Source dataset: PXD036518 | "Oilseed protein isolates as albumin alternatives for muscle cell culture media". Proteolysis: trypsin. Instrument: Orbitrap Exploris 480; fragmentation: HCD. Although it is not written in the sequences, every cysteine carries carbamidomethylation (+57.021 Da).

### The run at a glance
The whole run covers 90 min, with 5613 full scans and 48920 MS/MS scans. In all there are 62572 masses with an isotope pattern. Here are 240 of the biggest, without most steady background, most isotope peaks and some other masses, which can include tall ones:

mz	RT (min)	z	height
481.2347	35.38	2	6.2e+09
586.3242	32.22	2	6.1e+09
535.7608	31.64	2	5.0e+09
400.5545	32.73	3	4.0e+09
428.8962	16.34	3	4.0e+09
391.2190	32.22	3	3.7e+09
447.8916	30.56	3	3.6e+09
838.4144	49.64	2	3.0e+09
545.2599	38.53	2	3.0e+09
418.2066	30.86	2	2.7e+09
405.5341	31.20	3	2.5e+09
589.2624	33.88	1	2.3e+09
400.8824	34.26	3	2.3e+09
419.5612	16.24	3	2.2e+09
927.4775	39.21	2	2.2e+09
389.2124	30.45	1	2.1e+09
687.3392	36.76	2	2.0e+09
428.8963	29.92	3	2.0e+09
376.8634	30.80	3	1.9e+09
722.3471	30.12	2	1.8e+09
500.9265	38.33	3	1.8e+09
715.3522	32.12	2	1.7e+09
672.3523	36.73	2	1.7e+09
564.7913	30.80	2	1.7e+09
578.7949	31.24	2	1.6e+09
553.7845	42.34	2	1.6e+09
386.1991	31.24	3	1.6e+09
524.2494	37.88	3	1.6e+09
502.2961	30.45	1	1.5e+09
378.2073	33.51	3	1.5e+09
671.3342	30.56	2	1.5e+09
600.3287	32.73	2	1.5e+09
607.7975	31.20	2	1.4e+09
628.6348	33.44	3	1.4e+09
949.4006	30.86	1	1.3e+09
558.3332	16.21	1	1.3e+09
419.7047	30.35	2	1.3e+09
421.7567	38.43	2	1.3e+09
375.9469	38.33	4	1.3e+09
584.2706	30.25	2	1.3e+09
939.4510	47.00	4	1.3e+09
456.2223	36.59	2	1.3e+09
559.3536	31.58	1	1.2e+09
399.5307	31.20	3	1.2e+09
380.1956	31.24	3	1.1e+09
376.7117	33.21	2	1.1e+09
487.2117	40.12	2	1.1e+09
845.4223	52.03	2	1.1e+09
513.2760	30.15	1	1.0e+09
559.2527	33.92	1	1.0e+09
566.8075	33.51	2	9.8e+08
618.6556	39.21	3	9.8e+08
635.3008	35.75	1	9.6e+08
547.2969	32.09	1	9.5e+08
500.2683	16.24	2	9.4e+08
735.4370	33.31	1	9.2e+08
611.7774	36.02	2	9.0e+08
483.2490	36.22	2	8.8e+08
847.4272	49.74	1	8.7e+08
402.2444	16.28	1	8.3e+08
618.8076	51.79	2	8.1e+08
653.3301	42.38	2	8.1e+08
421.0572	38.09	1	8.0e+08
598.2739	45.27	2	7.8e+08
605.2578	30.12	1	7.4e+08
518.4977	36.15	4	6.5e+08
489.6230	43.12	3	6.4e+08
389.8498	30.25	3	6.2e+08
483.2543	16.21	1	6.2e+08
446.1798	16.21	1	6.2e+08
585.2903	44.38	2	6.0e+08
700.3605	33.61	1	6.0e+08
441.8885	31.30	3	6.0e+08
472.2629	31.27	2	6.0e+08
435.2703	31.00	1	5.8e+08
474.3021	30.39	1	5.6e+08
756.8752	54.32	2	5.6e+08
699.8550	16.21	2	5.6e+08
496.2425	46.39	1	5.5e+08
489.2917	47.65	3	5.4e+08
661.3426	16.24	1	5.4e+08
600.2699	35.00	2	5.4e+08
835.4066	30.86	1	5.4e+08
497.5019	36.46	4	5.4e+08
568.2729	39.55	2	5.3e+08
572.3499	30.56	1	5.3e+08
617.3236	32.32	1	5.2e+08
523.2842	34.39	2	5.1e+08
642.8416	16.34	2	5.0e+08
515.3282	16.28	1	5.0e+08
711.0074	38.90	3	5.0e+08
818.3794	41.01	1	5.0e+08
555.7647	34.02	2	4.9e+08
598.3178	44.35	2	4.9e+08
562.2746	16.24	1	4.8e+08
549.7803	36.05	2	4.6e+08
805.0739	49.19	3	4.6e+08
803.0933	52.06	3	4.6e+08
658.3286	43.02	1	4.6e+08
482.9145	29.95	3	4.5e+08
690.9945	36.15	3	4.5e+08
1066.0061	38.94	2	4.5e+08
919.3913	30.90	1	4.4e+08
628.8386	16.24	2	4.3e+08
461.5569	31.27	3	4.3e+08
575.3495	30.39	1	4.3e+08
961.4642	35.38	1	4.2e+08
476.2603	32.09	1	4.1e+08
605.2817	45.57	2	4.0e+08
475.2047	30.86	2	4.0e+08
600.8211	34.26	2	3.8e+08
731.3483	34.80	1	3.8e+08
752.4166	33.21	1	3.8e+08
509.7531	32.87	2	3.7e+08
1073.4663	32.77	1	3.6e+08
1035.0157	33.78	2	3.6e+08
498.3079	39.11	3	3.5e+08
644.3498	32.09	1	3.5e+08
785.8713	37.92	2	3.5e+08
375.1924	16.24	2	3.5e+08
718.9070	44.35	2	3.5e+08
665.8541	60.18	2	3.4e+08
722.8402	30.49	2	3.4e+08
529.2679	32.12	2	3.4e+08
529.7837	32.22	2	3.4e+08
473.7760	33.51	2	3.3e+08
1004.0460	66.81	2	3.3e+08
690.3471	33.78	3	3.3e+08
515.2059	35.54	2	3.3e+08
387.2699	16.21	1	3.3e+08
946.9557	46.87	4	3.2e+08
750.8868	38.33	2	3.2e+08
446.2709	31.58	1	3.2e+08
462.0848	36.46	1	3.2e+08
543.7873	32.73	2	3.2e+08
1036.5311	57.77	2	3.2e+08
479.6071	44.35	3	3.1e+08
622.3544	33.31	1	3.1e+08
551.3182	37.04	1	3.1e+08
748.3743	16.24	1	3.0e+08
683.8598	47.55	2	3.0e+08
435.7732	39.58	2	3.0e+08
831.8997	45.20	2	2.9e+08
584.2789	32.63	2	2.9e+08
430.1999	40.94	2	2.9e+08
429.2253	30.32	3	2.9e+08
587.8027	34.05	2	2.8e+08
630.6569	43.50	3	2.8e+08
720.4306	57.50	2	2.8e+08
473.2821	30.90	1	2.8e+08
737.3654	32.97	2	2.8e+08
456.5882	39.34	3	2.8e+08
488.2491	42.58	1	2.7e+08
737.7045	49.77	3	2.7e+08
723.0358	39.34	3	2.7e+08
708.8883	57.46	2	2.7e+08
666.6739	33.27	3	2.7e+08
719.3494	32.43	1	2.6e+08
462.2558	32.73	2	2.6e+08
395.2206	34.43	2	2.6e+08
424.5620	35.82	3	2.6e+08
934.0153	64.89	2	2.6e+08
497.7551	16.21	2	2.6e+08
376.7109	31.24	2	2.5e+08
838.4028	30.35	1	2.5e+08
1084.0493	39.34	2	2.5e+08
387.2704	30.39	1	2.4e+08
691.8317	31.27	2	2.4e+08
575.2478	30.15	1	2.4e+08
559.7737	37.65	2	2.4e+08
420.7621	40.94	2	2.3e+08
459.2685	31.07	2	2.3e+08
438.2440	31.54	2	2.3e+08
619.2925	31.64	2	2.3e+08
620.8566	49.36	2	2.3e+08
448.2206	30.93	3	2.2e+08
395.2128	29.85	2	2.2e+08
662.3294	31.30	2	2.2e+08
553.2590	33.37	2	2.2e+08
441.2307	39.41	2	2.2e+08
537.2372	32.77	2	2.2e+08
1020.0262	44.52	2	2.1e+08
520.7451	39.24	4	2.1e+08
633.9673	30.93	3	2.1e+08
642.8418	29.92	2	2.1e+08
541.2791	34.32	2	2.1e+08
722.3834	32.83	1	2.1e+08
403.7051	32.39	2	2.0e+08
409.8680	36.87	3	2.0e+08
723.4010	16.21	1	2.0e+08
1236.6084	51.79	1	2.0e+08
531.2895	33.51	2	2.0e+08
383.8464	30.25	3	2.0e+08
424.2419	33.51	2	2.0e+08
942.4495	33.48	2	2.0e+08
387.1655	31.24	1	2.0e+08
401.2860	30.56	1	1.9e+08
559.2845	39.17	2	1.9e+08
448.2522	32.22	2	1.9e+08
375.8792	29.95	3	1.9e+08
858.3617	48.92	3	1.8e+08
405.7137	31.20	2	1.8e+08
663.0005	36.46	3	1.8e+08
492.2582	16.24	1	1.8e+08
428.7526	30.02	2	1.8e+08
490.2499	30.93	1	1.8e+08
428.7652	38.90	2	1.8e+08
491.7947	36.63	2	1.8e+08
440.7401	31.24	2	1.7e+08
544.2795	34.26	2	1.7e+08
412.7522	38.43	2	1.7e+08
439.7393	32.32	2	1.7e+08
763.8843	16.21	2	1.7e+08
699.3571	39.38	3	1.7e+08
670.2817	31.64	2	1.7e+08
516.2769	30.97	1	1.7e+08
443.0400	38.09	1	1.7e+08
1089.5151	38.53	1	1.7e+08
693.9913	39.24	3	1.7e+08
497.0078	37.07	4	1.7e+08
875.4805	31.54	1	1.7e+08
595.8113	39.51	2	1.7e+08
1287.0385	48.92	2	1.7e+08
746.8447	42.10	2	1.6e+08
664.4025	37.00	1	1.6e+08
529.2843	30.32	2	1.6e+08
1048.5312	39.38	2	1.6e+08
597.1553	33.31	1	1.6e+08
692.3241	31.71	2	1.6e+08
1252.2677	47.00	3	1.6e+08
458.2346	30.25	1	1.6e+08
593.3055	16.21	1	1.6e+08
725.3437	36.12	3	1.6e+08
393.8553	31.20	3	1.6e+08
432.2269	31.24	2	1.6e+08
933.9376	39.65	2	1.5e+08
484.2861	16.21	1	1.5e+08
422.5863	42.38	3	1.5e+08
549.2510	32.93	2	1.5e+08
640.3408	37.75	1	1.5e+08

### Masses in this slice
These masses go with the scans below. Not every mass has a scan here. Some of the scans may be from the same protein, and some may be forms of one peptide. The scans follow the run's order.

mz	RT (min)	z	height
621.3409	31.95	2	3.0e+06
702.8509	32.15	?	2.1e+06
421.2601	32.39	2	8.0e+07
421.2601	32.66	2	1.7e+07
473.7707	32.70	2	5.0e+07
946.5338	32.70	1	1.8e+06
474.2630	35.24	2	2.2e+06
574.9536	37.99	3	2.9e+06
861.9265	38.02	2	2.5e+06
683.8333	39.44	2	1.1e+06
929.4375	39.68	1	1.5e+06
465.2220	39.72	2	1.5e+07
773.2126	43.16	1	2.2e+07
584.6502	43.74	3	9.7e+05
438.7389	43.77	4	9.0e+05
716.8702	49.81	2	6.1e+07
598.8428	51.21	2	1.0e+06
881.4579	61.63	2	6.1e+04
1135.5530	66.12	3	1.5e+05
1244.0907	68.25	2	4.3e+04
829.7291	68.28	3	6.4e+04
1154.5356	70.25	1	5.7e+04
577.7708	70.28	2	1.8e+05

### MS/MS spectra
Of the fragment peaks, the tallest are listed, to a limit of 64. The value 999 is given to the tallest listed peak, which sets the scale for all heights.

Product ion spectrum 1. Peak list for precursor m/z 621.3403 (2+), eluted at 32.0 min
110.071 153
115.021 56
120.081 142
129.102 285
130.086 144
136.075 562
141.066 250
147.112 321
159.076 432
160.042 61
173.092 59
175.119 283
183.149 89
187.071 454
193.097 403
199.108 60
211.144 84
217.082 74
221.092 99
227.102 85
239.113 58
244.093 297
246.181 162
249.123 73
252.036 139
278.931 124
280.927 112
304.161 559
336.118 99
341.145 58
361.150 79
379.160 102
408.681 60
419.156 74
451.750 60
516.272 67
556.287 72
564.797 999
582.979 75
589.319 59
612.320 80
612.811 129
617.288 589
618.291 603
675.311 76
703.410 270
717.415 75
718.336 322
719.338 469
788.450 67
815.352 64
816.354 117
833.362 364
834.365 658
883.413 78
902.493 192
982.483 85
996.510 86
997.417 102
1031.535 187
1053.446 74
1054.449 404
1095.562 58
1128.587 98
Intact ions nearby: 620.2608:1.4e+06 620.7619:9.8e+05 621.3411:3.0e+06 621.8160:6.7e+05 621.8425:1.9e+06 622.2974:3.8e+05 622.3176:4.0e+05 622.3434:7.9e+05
Annotation: 147.112 (y1) | 246.181 (y2) | 589.319 (y5) | 717.415 (y6) | 788.450 (y7) | 902.493 (y8) | 451.750 (y8 2+) | 1031.535 (y9) | 516.272 (y9 2+) | 1128.587 (y10) | 564.797 (y10 2+) | 211.144 (b2) | 1095.562 (b10) | 129.102 (y1-H2O) | 130.086 (y1-NH3) | 556.287 (y10-NH3 2+) | 183.149 (a2) | 341.145 (int(PEN))
Suggested sequence: LPENAKVDEVK
Reliability: almost certain, 99%
From: hypothetical protein (DARMORV10_A06P20970.1, A0A816SWR0)

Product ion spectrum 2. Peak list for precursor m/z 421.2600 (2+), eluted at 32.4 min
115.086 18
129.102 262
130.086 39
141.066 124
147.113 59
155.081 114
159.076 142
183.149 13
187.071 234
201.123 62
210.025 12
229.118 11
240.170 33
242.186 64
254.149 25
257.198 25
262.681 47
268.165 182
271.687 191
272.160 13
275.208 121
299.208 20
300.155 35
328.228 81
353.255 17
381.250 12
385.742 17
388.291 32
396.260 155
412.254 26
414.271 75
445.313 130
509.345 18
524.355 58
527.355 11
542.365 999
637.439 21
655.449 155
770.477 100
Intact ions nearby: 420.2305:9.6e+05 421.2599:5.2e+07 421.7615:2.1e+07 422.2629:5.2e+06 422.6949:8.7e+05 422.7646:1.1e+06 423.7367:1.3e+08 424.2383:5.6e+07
Annotation: 147.113 (y1) | 275.208 (y2) | 388.291 (y3) | 445.313 (y4) | 542.365 (y5) | 271.687 (y5 2+) | 655.449 (y6) | 328.228 (y6 2+) | 770.477 (y7) | 385.742 (y7 2+) | 187.071 (b2) | 300.155 (b3) | 129.102 (y1-H2O) | 130.086 (y1-NH3) | 257.198 (y2-H2O) | 159.076 (a2) | 272.160 (a3) | 412.254 (p-H2O 2+) | 155.081 (int(PG)) | 201.123 (int(DL-CO)) | 229.118 (int(DL)) | 242.186 (int(LK)) | 268.165 (int(LPG)) | 299.208 (int(GLK)) | 381.250 (int(LPGL)) | 396.260 (int(PGLK))
Suggested sequence: ADLPGLKK
Reliability: more likely than not, 80%
Also possible: ADIPGLKK [less likely, 20%]
From: hypothetical protein (DARMORV10_A06P20970.1, A0A816SWR0) (or a close relative)

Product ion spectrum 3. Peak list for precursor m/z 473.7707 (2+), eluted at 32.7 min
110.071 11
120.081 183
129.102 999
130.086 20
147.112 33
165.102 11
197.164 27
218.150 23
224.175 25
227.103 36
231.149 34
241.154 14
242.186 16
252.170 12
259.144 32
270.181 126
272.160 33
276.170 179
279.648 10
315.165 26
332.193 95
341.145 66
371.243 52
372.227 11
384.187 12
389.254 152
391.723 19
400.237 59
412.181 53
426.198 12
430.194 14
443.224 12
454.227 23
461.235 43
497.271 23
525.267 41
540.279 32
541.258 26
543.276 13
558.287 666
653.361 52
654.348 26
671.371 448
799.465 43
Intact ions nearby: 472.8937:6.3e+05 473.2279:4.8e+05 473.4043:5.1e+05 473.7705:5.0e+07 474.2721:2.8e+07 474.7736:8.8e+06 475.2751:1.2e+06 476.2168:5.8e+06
Annotation: 147.112 (y1) | 218.150 (y2) | 332.193 (y3) | 461.235 (y4) | 558.287 (y5) | 279.648 (y5 2+) | 671.371 (y6) | 799.465 (y7) | 400.237 (y7 2+) | 276.170 (b2) | 389.254 (b3) | 129.102 (y1-H2O) | 130.086 (y1-NH3) | 315.165 (y3-NH3) | 443.224 (y4-H2O) | 540.279 (y5-H2O) | 541.258 (y5-NH3) | 653.361 (y6-H2O) | 654.348 (y6-NH3) | 391.723 (y7-NH3 2+) | 259.144 (b2-NH3) | 371.243 (b3-H2O) | 372.227 (b3-NH3) | 227.103 (int(PE)) | 242.186 (int(KL)) | 341.145 (int(PEN)) | 412.181 (int(PENA)) | 454.227 (int(LPEN)) | 120.081 (imm(F))
Suggested sequence: FKLPENAK
Reliability: almost certain, 99%
From: hypothetical protein (DARMORV10_A06P20970.1, A0A816SWR0)

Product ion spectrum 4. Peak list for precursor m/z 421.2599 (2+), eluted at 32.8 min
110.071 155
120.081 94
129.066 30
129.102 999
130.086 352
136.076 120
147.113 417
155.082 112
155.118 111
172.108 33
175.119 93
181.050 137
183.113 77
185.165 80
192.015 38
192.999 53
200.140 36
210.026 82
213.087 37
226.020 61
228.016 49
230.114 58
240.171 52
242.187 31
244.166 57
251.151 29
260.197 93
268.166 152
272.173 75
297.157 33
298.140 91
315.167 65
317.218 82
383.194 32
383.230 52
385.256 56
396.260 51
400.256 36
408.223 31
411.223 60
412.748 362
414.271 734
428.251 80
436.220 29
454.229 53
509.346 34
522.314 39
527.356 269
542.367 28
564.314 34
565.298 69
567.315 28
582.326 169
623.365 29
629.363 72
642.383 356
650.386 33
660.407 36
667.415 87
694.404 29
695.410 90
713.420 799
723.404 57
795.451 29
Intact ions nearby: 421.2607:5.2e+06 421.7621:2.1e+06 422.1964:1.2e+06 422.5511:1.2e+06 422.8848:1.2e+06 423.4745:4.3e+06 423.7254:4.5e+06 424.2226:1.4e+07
Annotation: 147.113 (y1) | 260.197 (y2) | 317.218 (y3) | 414.271 (y4) | 527.356 (y5) | 642.383 (y6) | 713.420 (y7) | 200.140 (b2) | 315.167 (b3) | 428.251 (b4) | 582.326 (b6) | 695.410 (b7) | 129.102 (y1-H2O) | 130.086 (y1-NH3) | 242.187 (y2-H2O) | 396.260 (y4-H2O) | 183.113 (b2-NH3) | 297.157 (b3-H2O) | 298.140 (b3-NH3) | 411.223 (b4-NH3) | 564.314 (b6-H2O) | 565.298 (b6-NH3) | 400.256 (a4) | 667.415 (a7) | 412.748 (p-NH3 2+) | 155.082 (int(PG)) | 268.166 (int(LPG)) | 383.194 (int(DLPG))
Suggested sequence: KADLPGLK
Reliability: highly likely, 90%
Also possible: KADIPGLK [less likely, 5%]
From: hypothetical protein (DARMORV10_A06P20970.1, A0A816SWR0) (or a close relative)

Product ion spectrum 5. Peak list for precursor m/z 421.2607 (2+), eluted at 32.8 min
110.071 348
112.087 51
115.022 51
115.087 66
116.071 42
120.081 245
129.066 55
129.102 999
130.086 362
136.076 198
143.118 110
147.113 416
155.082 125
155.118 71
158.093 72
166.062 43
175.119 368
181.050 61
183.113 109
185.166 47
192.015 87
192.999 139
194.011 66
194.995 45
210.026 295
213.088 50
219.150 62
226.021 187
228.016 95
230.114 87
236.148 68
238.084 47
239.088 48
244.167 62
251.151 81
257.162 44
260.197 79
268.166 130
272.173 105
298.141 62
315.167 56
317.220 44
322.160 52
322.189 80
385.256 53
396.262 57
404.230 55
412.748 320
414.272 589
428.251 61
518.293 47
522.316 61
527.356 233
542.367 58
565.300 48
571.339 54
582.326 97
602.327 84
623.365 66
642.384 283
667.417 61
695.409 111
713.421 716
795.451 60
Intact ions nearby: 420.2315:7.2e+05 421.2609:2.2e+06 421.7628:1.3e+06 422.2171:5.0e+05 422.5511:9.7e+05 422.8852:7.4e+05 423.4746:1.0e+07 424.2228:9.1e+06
The same precursor as scan 4 and at about the same time. Recurring here: that scan's b7, y1, y2, y3, y4, y5, y6 and y7.
Annotation: 147.113 (y1) | 260.197 (y2) | 317.220 (y3) | 414.272 (y4) | 527.356 (y5) | 642.384 (y6) | 713.421 (y7) | 315.167 (b3) | 428.251 (b4) | 582.326 (b6) | 695.409 (b7) | 129.102 (y1-H2O) | 130.086 (y1-NH3) | 396.262 (y4-H2O) | 183.113 (b2-NH3) | 298.141 (b3-NH3) | 565.300 (b6-NH3) | 667.417 (a7) | 412.748 (p-NH3 2+) | 268.166 (int(LPG))
Suggested sequence: KADLPGLK
Reliability: highly likely, 90%
Also possible: KADIPGLK [less likely, 5%]
From: hypothetical protein (DARMORV10_A06P20970.1, A0A816SWR0) (or a close relative)

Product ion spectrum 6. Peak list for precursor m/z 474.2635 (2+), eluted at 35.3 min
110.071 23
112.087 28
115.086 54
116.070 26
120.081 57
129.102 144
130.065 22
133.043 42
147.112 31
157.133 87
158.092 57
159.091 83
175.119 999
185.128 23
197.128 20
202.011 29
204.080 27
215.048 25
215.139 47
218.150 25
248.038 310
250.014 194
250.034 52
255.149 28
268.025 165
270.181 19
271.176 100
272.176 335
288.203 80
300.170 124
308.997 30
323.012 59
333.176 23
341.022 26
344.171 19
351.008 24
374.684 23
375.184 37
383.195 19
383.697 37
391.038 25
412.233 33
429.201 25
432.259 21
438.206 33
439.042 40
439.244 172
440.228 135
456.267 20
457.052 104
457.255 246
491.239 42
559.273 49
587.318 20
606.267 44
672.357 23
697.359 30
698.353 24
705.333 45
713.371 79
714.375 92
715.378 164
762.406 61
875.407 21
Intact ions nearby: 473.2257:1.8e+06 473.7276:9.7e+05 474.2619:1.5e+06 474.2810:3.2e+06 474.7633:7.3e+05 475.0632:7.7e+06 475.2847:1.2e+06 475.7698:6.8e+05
Against scan 3, the neutral mass is about 0.99 Da heavier. Shared peaks include that scan's y1 and y2. Shifted by that mass: scan 3's y3 to 333.176, y5 to 559.273, y6 to 672.357.
Annotation: 147.112 (y1) | 218.150 (y2) | 333.176 (y3) | 559.273 (y5) | 672.357 (y6) | 129.102 (y1-H2O) | 120.081 (imm(F))
Suggested sequence: FKLPEN(deam)AK
Reliability: about even, 60%
From: hypothetical protein (DARMORV10_A06P20970.1, A0A816SWR0), if the peptide is right

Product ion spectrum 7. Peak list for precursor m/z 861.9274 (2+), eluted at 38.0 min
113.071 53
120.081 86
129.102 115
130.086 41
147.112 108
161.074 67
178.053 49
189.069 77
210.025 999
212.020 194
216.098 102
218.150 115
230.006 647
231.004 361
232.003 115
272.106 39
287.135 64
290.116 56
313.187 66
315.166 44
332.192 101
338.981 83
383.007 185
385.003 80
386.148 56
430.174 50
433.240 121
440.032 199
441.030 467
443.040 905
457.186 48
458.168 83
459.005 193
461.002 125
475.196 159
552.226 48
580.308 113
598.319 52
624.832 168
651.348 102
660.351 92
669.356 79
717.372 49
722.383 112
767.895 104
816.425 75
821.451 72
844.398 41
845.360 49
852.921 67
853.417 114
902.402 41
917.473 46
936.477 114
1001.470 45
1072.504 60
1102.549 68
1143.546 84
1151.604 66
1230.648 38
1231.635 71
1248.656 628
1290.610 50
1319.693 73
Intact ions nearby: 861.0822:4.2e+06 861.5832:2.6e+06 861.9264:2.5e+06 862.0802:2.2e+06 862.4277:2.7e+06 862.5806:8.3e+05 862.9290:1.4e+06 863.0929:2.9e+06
Annotation: 147.112 (y1) | 218.150 (y2) | 332.192 (y3) | 433.240 (y4) | 580.308 (y5) | 651.348 (y6) | 722.383 (y7) | 821.451 (y8) | 936.477 (y9) | 1151.604 (y11) | 1248.656 (y12) | 624.832 (y12 2+) | 1319.693 (y13) | 660.351 (y13 2+) | 717.372 (y14 2+) | 767.895 (y15 2+) | 189.069 (b2) | 290.116 (b3) | 475.196 (b5) | 902.402 (b9) | 1001.470 (b10) | 1072.504 (b11) | 1143.546 (b12) | 1290.610 (b13) | 129.102 (y1-H2O) | 130.086 (y1-NH3) | 315.166 (y3-NH3) | 1230.648 (y12-H2O) | 1231.635 (y12-NH3) | 272.106 (b3-H2O) | 386.148 (b4-H2O) | 457.186 (b5-H2O) | 458.168 (b5-NH3) | 161.074 (a2) | 852.921 (p-H2O 2+) | 853.417 (p-NH3 2+) | 287.135 (int(TNA)) | 313.187 (int(PSK)) | 598.319 (int(PSKDVA)) | 120.081 (imm(F))
Suggested sequence: GMTNAPSKDVAAFTNAK
Reliability: almost certain, 99%
From: hypothetical protein (DARMORV10_A06P20970.1, A0A816SWR0)

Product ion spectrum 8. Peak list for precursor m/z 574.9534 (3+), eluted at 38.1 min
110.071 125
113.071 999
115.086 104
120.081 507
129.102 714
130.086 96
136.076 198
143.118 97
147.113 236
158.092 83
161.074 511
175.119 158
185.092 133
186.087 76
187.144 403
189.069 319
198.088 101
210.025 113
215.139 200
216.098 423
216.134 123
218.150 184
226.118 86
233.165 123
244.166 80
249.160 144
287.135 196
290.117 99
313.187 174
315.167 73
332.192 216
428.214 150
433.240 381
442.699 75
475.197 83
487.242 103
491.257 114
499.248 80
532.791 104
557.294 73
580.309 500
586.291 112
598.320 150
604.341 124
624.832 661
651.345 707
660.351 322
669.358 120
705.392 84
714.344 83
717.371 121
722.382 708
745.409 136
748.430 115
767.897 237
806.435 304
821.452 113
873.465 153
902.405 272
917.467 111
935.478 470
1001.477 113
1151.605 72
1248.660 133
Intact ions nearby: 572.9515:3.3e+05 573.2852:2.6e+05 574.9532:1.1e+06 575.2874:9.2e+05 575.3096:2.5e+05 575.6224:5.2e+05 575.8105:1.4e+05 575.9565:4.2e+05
Same neutral mass as scan 7, at another charge and at about the same time. Recurring here: scan 7's y7, y8, y11, y12, y12 2+, y13 2+, y14 2+ and y15 2+.
Annotation: 147.113 (y1) | 218.150 (y2) | 332.192 (y3) | 433.240 (y4) | 580.309 (y5) | 651.345 (y6) | 722.382 (y7) | 821.452 (y8) | 532.791 (y10 2+) | 1151.605 (y11) | 1248.660 (y12) | 624.832 (y12 2+) | 660.351 (y13 2+) | 717.371 (y14 2+) | 767.897 (y15 2+) | 189.069 (b2) | 290.117 (b3) | 475.197 (b5) | 902.405 (b9) | 1001.477 (b10) | 129.102 (y1-H2O) | 130.086 (y1-NH3) | 315.167 (y3-NH3) | 442.699 (b9-H2O 2+) | 161.074 (a2) | 158.092 (int(NA-CO)) | 185.092 (int(PS)) | 186.087 (int(NA)) | 198.088 (int(TN-H2O)) | 216.098 (int(TN)) | 216.134 (int(SK)) | 287.135 (int(TNA)) | 313.187 (int(PSK)) | 428.214 (int(PSKD)) | 598.320 (int(PSKDVA)) | 120.081 (imm(F))
Suggested sequence: GMTNAPSKDVAAFTNAK
Reliability: almost certain, 99%
From: hypothetical protein (DARMORV10_A06P20970.1, A0A816SWR0)

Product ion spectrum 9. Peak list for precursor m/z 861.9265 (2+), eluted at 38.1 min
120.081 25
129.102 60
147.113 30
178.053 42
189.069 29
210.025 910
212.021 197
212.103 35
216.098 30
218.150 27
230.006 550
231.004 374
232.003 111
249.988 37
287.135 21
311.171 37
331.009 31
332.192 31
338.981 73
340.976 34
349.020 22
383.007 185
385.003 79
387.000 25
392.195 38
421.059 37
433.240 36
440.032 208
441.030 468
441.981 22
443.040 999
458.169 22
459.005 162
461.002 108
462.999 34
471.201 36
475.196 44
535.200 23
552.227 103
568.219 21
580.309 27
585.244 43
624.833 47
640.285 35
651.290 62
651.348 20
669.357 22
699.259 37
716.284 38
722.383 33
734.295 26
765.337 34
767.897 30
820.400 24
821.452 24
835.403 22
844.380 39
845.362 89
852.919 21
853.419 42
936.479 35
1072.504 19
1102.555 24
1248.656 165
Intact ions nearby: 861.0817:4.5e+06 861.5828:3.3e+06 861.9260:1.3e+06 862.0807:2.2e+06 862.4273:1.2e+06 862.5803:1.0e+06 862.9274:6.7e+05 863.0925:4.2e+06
Same neutral mass as scan 8, in a different charge state and at about the same time. Shared peaks include that scan's y4, y5, y6, y7, y8, y12, y12 2+ and y15 2+.
Annotation: 147.113 (y1) | 218.150 (y2) | 332.192 (y3) | 433.240 (y4) | 580.309 (y5) | 651.348 (y6) | 722.383 (y7) | 821.452 (y8) | 936.479 (y9) | 1248.656 (y12) | 624.833 (y12 2+) | 767.897 (y15 2+) | 189.069 (b2) | 475.196 (b5) | 1072.504 (b11) | 129.102 (y1-H2O) | 458.169 (b5-NH3) | 852.919 (p-H2O 2+) | 853.419 (p-NH3 2+) | 120.081 (imm(F))
Suggested sequence: GMTNAPSKDVAAFTNAK
Reliability: highly likely, 90%
From: hypothetical protein (DARMORV10_A06P20970.1, A0A816SWR0)

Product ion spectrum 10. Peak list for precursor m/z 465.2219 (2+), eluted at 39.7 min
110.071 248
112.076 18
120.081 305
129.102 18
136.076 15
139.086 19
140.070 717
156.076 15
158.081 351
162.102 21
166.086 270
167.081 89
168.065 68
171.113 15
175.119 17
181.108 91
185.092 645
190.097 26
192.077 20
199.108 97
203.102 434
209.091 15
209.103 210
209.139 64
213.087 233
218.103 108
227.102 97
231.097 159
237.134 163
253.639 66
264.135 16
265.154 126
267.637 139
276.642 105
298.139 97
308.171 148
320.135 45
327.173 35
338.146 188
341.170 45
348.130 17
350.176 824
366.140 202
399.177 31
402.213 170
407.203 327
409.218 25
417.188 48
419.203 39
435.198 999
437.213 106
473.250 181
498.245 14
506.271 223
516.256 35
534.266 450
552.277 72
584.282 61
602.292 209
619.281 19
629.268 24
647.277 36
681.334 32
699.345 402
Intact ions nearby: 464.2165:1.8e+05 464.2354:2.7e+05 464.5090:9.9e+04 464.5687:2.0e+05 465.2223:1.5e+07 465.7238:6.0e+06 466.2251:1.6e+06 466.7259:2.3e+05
Annotation: 166.086 (y1) | 265.154 (y2) | 402.213 (y3) | 473.250 (y4) | 602.292 (y5) | 699.345 (y6) | 350.176 (y6 2+) | 231.097 (b2) | 584.282 (y5-H2O) | 681.334 (y6-H2O) | 341.170 (y6-H2O 2+) | 213.087 (b2-H2O) | 647.277 (b6-H2O) | 203.102 (a2) | 298.139 (int(PEA)) | 308.171 (int(AHV)) | 320.135 (int(EAH-H2O)) | 338.146 (int(EAH)) | 435.198 (int(PEAH)) | 437.213 (int(EAHV)) | 534.266 (int(PEAHV)) | 110.071 (imm(H)) | 120.081 (imm(F))
Suggested sequence: ETPEAHVF
Reliability: almost certain, 99%
From: hypothetical protein (DARMORV10_A06P20970.1, A0A816SWR0) (or a close relative)

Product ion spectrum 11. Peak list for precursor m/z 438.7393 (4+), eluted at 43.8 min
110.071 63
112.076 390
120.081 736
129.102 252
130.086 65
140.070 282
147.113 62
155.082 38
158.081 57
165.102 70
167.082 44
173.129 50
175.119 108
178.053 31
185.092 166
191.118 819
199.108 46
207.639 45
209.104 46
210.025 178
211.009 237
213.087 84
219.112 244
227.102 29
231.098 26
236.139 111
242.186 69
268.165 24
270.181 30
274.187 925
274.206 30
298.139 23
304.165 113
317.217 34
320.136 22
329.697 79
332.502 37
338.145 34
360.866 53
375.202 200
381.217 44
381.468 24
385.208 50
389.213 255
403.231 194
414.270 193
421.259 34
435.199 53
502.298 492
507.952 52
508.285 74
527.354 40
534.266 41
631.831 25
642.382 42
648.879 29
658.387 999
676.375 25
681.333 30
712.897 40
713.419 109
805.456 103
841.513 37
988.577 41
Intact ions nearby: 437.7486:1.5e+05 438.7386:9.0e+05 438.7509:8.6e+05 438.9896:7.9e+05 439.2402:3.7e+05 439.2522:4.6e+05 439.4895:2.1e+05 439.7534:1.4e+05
Against scan 5, the neutral mass is about 910.42 Da heavier. Recurring here: scan 5's y1, y3, y4, y5, y6 and y7.
Annotation: 147.113 (y1) | 317.217 (y3) | 414.270 (y4) | 207.639 (y4 2+) | 527.354 (y5) | 642.382 (y6) | 713.419 (y7) | 841.513 (y8) | 421.259 (y8 2+) | 988.577 (y9) | 712.897 (y13 2+) | 507.952 (y14 3+) | 381.217 (y14 4+) | 231.098 (b2) | 129.102 (y1-H2O) | 130.086 (y1-NH3) | 242.186 (y2-H2O) | 213.087 (b2-H2O) | 110.071 (imm(H)) | 120.081 (imm(F)) | 381.468 (y14 4+ iso1) | 508.285 (y14 3+ iso1)
Suggested sequence: ETPEAHVFKADLPGLK
Reliability: more likely than not, 80%
Also possible: ETPEAHVFKADIPGLK [less likely, 20%]
From: hypothetical protein (DARMORV10_A06P20970.1, A0A816SWR0) (or a close relative)

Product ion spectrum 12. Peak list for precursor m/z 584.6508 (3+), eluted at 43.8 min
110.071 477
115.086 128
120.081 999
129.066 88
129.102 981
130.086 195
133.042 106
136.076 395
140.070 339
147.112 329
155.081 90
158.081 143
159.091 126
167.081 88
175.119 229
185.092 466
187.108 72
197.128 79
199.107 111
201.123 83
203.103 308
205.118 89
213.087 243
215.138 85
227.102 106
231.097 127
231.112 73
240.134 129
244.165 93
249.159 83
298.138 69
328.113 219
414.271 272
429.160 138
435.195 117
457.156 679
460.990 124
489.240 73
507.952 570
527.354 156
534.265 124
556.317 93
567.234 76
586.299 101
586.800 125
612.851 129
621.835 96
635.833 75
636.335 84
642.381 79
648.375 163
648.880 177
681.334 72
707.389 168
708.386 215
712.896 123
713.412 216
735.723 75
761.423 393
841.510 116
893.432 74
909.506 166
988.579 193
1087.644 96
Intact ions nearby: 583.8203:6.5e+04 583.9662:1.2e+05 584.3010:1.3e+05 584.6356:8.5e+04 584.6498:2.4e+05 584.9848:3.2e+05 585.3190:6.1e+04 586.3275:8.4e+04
Compared with scan 10, the neutral mass is about 822.50 Da heavier. Recurring here: that scan's b2. Shifted by that mass, divided by the ion's charge: scan 10's y1 to 988.579 (y9 here), y2 to 1087.644 (y10 here), y6 2+ to 761.423 (y14 2+ here).
Annotation: 147.112 (y1) | 414.271 (y4) | 527.354 (y5) | 642.381 (y6) | 713.412 (y7) | 841.510 (y8) | 988.579 (y9) | 1087.644 (y10) | 612.851 (y11 2+) | 648.375 (y12 2+) | 712.896 (y13 2+) | 761.423 (y14 2+) | 507.952 (y14 3+) | 231.097 (b2) | 129.102 (y1-H2O) | 130.086 (y1-NH3) | 213.087 (b2-H2O) | 203.103 (a2) | 298.138 (int(PEA)) | 435.195 (int(PEAH)) | 534.265 (int(PEAHV)) | 681.334 (int(PEAHVF)) | 110.071 (imm(H)) | 120.081 (imm(F)) | 648.880 (y12 2+ iso1)
Suggested sequence: ETPEAHVFKADLPGLK
Reliability: more likely than not, 80%
Also possible: ETPEAHVFKADIPGLK [less likely, 20%]
From: hypothetical protein (DARMORV10_A06P20970.1, A0A816SWR0) (or a close relative)

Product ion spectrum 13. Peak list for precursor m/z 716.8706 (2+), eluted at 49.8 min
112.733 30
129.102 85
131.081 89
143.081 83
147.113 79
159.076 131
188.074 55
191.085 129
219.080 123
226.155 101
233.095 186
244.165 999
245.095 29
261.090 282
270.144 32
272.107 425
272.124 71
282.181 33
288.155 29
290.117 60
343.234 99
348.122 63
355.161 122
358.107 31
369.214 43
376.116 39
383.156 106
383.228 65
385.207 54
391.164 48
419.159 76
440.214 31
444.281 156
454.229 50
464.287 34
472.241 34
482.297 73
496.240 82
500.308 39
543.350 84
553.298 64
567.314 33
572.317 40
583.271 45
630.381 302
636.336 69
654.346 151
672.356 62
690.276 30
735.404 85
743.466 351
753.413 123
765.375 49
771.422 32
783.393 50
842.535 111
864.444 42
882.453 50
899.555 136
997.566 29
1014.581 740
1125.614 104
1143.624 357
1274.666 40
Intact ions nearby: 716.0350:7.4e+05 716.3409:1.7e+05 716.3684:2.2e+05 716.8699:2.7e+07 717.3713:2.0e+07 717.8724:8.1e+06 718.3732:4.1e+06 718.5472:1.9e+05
Annotation: 147.113 (y1) | 244.165 (y2) | 343.234 (y3) | 444.281 (y4) | 543.350 (y5) | 630.381 (y6) | 743.466 (y7) | 842.535 (y8) | 899.555 (y9) | 1014.581 (y10) | 1143.624 (y11) | 572.317 (y11 2+) | 1274.666 (y12) | 159.076 (b2) | 290.117 (b3) | 419.159 (b4) | 690.276 (b7) | 129.102 (y1-H2O) | 226.155 (y2-H2O) | 1125.614 (y11-H2O) | 272.107 (b3-H2O) | 131.081 (a2) | 391.164 (a4) | 191.085 (int(SM-CO)) | 219.080 (int(SM)) | 233.095 (int(ME-CO)) | 261.090 (int(ME)) | 270.144 (int(SVT-H2O)) | 272.124 (int(N(deam)GV)) | 288.155 (int(SVT)) | 348.122 (int(SME)) | 358.107 (int(MEN(deam)-H2O)) | 376.116 (int(MEN(deam))) | 385.207 (int(N(deam)GVL))
Suggested sequence: ASMEN(deam)GVLSVTVPK
Reliability: almost certain, 99%
From: hypothetical protein (DARMORV10_A06P20970.1, A0A816SWR0)

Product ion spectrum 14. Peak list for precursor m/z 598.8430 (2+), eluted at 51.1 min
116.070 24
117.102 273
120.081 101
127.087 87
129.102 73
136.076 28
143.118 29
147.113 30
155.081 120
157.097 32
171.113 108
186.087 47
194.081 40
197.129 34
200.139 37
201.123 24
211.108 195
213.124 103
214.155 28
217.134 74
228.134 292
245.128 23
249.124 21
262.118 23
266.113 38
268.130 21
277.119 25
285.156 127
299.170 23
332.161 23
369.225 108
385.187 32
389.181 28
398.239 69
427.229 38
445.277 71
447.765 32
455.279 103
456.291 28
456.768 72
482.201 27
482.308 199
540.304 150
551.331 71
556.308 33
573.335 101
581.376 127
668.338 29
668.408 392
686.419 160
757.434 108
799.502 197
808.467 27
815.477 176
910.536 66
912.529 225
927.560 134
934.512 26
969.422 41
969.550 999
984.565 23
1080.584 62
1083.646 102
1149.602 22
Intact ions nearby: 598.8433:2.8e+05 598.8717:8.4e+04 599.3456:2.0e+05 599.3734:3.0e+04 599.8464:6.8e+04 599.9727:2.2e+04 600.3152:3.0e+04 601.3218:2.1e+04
Annotation: no ion series assigned
Suggested sequence: no reliable match
Seems to contain ions of: IGVQIIQNALK/2 at m/z 598.87, with 147.113 (y1) | 171.113 (b2) | 398.239 (b4) | 445.277 (y4) | 573.335 (y5) | 686.419 (y6) | 799.502 (y7) | 927.560 (y8) | 1083.646 (y10)

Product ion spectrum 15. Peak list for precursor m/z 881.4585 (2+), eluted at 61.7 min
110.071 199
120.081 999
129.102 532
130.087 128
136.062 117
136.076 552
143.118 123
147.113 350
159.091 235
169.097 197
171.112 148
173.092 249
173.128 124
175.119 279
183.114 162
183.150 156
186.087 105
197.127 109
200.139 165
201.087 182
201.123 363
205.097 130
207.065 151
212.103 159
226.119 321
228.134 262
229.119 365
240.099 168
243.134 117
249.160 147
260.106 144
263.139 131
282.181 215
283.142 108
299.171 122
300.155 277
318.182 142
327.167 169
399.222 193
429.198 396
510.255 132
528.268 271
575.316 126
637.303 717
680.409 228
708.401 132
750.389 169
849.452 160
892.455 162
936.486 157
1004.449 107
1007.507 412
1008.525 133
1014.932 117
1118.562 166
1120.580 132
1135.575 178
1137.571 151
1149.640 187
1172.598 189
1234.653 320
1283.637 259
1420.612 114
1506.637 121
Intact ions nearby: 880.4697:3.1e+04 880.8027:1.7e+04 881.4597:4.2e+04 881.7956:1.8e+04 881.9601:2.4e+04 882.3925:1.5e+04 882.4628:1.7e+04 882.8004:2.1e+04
Annotation: 147.113 (y1) | 637.303 (y5) | 750.389 (y6) | 849.452 (y7) | 936.486 (y8) | 1135.575 (y10) | 1234.653 (y11) | 229.119 (b2) | 300.155 (b3) | 429.198 (b4) | 528.268 (b5) | 129.102 (y1-H2O) | 130.087 (y1-NH3) | 1118.562 (y10-NH3) | 510.255 (b5-H2O) | 201.123 (a2) | 299.171 (int(VQA)) | 399.222 (int(VAEV)) | 120.081 (imm(F))
Suggested sequence: EVAEVVQASVLPDMFK
Reliability: almost certain, 99%
From: DNA-directed RNA polymerase subunit (DARMORV10_C01P03210.1, A0A816R493)

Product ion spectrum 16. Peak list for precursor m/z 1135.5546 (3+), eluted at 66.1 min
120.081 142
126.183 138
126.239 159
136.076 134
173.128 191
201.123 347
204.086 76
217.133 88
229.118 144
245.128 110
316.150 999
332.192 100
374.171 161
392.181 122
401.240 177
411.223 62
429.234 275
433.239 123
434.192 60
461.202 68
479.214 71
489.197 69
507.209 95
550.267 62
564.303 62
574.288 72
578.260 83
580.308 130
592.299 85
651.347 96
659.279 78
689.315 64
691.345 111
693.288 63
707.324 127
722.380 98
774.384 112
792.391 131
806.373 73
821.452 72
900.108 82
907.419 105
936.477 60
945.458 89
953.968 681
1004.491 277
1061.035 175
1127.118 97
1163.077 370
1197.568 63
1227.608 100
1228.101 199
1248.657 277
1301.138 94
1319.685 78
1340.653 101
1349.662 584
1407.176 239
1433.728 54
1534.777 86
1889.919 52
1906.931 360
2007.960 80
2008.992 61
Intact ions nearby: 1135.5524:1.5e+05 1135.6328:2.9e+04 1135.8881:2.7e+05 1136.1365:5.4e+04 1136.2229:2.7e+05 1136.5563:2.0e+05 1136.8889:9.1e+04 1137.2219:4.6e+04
Relative to scan 7, this peptide measures about 1681.80 Da heavier. The peaks in common include scan 7's y4, y5, y6, y7, y8, y9, y12 and y13.
Annotation: 332.192 (y3) | 433.239 (y4) | 580.308 (y5) | 651.347 (y6) | 722.380 (y7) | 821.452 (y8) | 936.477 (y9) | 1248.657 (y12) | 1319.685 (y13) | 1433.728 (y14) | 1534.777 (y15) | 1906.931 (y19) | 953.968 (y19 2+) | 2007.960 (y20) | 1004.491 (y20 2+) | 1061.035 (y21 2+) | 1163.077 (y23 2+) | 1227.608 (y24 2+) | 1301.138 (y25 2+) | 1349.662 (y26 2+) | 1407.176 (y27 2+) | 201.123 (b2) | 316.150 (b3) | 429.234 (b4) | 592.299 (b5) | 707.324 (b6) | 1889.919 (y19-NH3) | 945.458 (y19-NH3 2+) | 1340.653 (y26-H2O 2+) | 574.288 (b5-H2O) | 689.315 (b6-H2O) | 173.128 (a2) | 401.240 (a4) | 564.303 (a5) | 217.133 (int(PF-CO)) | 229.118 (int(LD)) | 245.128 (int(PF)) | 374.171 (int(PFE)) | 392.181 (int(DLY)) | 489.197 (int(DPFE)) | 507.209 (int(DLYD)) | 578.260 (int(PFEGF)) | 691.345 (int(PFEGFL)) | 120.081 (imm(F)) | 136.076 (imm(Y)) | 1228.101 (y24 2+ iso1)
Suggested sequence: SLDLYDPFEGFLTPSGMTNAPSKDVAAFTNAK
Reliability: almost certain, 99%
From: hypothetical protein (DARMORV10_A06P20970.1, A0A816SWR0)

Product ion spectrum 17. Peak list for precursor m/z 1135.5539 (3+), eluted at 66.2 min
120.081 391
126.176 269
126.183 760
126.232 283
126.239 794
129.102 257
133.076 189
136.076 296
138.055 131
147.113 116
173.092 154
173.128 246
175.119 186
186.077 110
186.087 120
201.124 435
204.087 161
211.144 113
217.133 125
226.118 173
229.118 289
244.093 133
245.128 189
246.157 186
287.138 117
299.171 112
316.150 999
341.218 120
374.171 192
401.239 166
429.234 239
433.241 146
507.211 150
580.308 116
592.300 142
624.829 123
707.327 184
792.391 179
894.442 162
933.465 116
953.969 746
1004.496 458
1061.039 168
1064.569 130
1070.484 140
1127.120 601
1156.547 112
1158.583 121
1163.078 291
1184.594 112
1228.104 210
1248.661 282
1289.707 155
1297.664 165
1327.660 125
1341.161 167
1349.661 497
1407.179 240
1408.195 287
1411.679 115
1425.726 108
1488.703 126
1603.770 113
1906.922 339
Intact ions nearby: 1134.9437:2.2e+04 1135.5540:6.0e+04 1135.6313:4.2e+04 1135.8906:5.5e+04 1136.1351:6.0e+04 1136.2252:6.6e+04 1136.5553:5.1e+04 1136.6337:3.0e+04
Same precursor as scan 16 and at about the same time. Recurring here: scan 16's y12, y19, y19 2+, y20 2+, y21 2+, y23 2+, y26 2+ and y27 2+.
Annotation: 147.113 (y1) | 433.241 (y4) | 580.308 (y5) | 1064.569 (y10) | 1248.661 (y12) | 624.829 (y12 2+) | 1906.922 (y19) | 953.969 (y19 2+) | 1004.496 (y20 2+) | 1061.039 (y21 2+) | 1163.078 (y23 2+) | 1349.661 (y26 2+) | 1407.179 (y27 2+) | 1488.703 (y28 2+) | 201.124 (b2) | 316.150 (b3) | 429.234 (b4) | 592.300 (b5) | 707.327 (b6) | 129.102 (y1-H2O) | 1341.161 (y26-NH3 2+) | 173.128 (a2) | 401.239 (a4) | 186.087 (int(NA)) | 217.133 (int(PF-CO)) | 229.118 (int(LD)) | 245.128 (int(PF)) | 374.171 (int(PFE)) | 507.211 (int(DLYD)) | 120.081 (imm(F)) | 136.076 (imm(Y))
Suggested sequence: SLDLYDPFEGFLTPSGMTNAPSKDVAAFTNAK
Reliability: highly likely, 90%
From: hypothetical protein (DARMORV10_A06P20970.1, A0A816SWR0)

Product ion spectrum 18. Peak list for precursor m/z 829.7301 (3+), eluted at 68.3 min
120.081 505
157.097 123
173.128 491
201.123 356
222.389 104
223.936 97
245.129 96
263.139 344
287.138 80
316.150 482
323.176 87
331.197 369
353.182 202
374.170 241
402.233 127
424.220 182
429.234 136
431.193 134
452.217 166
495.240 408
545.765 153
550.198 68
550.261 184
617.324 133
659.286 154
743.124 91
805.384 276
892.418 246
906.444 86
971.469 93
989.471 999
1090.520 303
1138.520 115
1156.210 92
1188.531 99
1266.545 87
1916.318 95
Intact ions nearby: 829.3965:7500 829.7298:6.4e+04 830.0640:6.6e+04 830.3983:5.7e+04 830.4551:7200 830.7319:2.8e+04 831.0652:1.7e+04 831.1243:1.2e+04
Relative to scan 17, the neutral mass is about 917.47 Da lighter. The peaks in common include scan 17's b2, b3 and b4. Moved by the same mass, divided by the ion's charge: scan 17's y12 to 331.197 (y3 here), y19 to 989.471 (y10 here), y19 2+ to 495.240 (y10 2+ here), y20 2+ to 545.765 (y11 2+ here).
Annotation: 331.197 (y3) | 402.233 (y4) | 617.324 (y6) | 805.384 (y8) | 892.418 (y9) | 989.471 (y10) | 495.240 (y10 2+) | 1090.520 (y11) | 545.765 (y11 2+) | 201.123 (b2) | 316.150 (b3) | 429.234 (b4) | 157.097 (y3-H2O 2+) | 971.469 (y10-H2O) | 173.128 (a2) | 245.129 (int(PF)) | 374.170 (int(PFE)) | 431.193 (int(PFEG)) | 120.081 (imm(F))
Suggested sequence: SLDLYDPFEGFLTPSGMTNAPSK
Reliability: highly likely, 90%
From: hypothetical protein (DARMORV10_A06P20970.1, A0A816SWR0)

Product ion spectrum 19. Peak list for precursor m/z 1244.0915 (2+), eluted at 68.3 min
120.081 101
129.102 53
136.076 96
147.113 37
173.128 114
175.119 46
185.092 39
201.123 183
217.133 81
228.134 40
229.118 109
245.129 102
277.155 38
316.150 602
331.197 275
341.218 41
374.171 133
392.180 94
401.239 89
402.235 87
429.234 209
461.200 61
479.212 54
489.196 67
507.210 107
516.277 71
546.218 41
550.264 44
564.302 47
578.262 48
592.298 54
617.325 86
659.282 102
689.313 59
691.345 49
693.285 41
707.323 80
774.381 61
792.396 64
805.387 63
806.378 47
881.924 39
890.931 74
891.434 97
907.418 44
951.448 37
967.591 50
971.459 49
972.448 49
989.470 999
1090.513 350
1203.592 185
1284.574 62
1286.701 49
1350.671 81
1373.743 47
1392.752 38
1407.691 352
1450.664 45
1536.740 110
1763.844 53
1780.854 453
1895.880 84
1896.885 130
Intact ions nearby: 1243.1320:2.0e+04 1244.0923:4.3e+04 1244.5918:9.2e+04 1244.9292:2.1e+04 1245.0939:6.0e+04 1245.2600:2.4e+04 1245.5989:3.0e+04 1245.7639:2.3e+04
Same neutral mass as scan 18, in a different charge state and at about the same time. Recurring here: that scan's b3, b4, y3, y4, y6, y8, y10 and y11.
Annotation: 147.113 (y1) | 331.197 (y3) | 402.235 (y4) | 516.277 (y5) | 617.325 (y6) | 805.387 (y8) | 989.470 (y10) | 1090.513 (y11) | 1203.592 (y12) | 1350.671 (y13) | 1407.691 (y14) | 1536.740 (y15) | 1780.854 (y17) | 890.931 (y17 2+) | 1895.880 (y18) | 201.123 (b2) | 316.150 (b3) | 429.234 (b4) | 592.298 (b5) | 707.323 (b6) | 951.448 (b8) | 1284.574 (b11) | 129.102 (y1-H2O) | 971.459 (y10-H2O) | 972.448 (y10-NH3) | 881.924 (y17-H2O 2+) | 689.313 (b6-H2O) | 173.128 (a2) | 401.239 (a4) | 564.302 (a5) | 185.092 (int(PS)) | 217.133 (int(PF-CO)) | 229.118 (int(LD)) | 245.129 (int(PF)) | 277.155 (int(LY)) | 374.171 (int(PFE)) | 392.180 (int(DLY)) | 489.196 (int(DPFE)) | 507.210 (int(DLYD)) | 578.262 (int(PFEGF)) | 691.345 (int(PFEGFL)) | 120.081 (imm(F)) | 136.076 (imm(Y)) | 891.434 (y17 2+ iso1) | 1896.885 (y18 iso1)
Suggested sequence: SLDLYDPFEGFLTPSGMTNAPSK
Reliability: almost certain, 99%
From: hypothetical protein (DARMORV10_A06P20970.1, A0A816SWR0)

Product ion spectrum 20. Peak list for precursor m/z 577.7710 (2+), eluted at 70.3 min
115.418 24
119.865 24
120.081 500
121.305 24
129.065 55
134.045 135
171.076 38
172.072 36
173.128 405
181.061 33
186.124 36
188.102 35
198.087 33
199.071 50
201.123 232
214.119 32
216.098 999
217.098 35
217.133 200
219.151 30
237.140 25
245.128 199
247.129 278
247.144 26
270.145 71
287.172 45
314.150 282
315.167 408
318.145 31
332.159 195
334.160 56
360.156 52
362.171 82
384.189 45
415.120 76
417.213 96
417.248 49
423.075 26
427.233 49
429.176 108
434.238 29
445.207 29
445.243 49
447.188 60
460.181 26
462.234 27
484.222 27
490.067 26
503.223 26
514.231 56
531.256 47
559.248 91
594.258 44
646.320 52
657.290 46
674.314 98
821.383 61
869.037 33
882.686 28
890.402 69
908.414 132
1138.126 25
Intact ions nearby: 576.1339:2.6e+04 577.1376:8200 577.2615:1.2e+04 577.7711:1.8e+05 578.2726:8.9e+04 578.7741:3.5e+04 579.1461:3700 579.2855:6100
Annotation: 134.045 (y1) | 247.129 (y2) | 334.160 (y3) | 216.098 (b2) | 315.167 (b3) | 462.234 (b4) | 674.314 (b6) | 821.383 (b7) | 908.414 (b8) | 198.087 (b2-H2O) | 199.071 (b2-NH3) | 445.207 (b4-NH3) | 559.248 (b5-H2O) | 657.290 (b6-NH3) | 890.402 (b8-H2O) | 188.102 (a2) | 287.172 (a3) | 434.238 (a4) | 646.320 (a6) | 173.128 (int(SL-CO)) | 186.124 (int(NV-CO)) | 201.123 (int(SL)) | 214.119 (int(NV)) | 217.133 (int(PF-CO)) | 219.151 (int(VF-CO)) | 245.128 (int(PF)) | 247.144 (int(VF)) | 314.150 (int(PFS-H2O)) | 332.159 (int(PFS)) | 360.156 (int(FDP)) | 362.171 (int(VFD)) | 445.243 (int(PFSL)) | 447.188 (int(DPFS)) | 120.081 (imm(F))
Suggested sequence: TNVFDPFSLD
Reliability: almost certain, 99%
From: hypothetical protein (DARMORV10_A06P20970.1, A0A816SWR0)

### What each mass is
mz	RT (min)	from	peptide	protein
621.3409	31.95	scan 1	LPENAKVDEVK	hypothetical protein (A0A816SWR0)
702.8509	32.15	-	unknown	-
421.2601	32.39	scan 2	ADLPGLKK (I or L uncertain)	hypothetical protein (A0A816SWR0) (or a close relative)
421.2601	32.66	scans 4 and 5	KADLPGLK	hypothetical protein (A0A816SWR0) (or a close relative)
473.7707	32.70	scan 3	FKLPENAK	hypothetical protein (A0A816SWR0)
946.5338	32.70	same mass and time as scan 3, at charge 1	FKLPENAK	hypothetical protein (A0A816SWR0)
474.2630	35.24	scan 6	FKLPEN(deam)AK (uncertain)	hypothetical protein (A0A816SWR0), if the peptide is right
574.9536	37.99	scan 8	GMTNAPSKDVAAFTNAK	hypothetical protein (A0A816SWR0)
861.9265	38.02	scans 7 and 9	GMTNAPSKDVAAFTNAK	hypothetical protein (A0A816SWR0)
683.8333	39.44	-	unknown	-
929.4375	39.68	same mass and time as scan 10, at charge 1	ETPEAHVF	hypothetical protein (A0A816SWR0) (or a close relative)
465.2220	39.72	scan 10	ETPEAHVF	hypothetical protein (A0A816SWR0) (or a close relative)
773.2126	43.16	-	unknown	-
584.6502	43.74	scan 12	ETPEAHVFKADLPGLK (I or L uncertain)	hypothetical protein (A0A816SWR0) (or a close relative)
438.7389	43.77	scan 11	ETPEAHVFKADLPGLK (I or L uncertain)	hypothetical protein (A0A816SWR0) (or a close relative)
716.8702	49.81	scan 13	ASMEN(deam)GVLSVTVPK	hypothetical protein (A0A816SWR0)
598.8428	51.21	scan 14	unknown	-
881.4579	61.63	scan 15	EVAEVVQASVLPDMFK	DNA-directed RNA polymerase subunit (A0A816R493)
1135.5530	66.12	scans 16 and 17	SLDLYDPFEGFLTPSGMTNAPSKDVAAFTNAK	hypothetical protein (A0A816SWR0)
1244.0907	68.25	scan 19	SLDLYDPFEGFLTPSGMTNAPSK	hypothetical protein (A0A816SWR0)
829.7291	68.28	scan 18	SLDLYDPFEGFLTPSGMTNAPSK	hypothetical protein (A0A816SWR0)
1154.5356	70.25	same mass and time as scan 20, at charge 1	TNVFDPFSLD	hypothetical protein (A0A816SWR0)
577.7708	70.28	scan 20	TNVFDPFSLD	hypothetical protein (A0A816SWR0)

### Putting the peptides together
- Scans 1, 2, 3, 4, 5, 7, 8, 9, 10, 11, 12, 13, 16, 17, 18, 19 and 20: 11 peptides of hypothetical protein (DARMORV10_A06P20970.1, A0A816SWR0). These scans cover residues 13-51, 56-72 and 116-142 of its 157 residues. 4 of the peptides could also come from a close relative. Scan 6 may belong here too.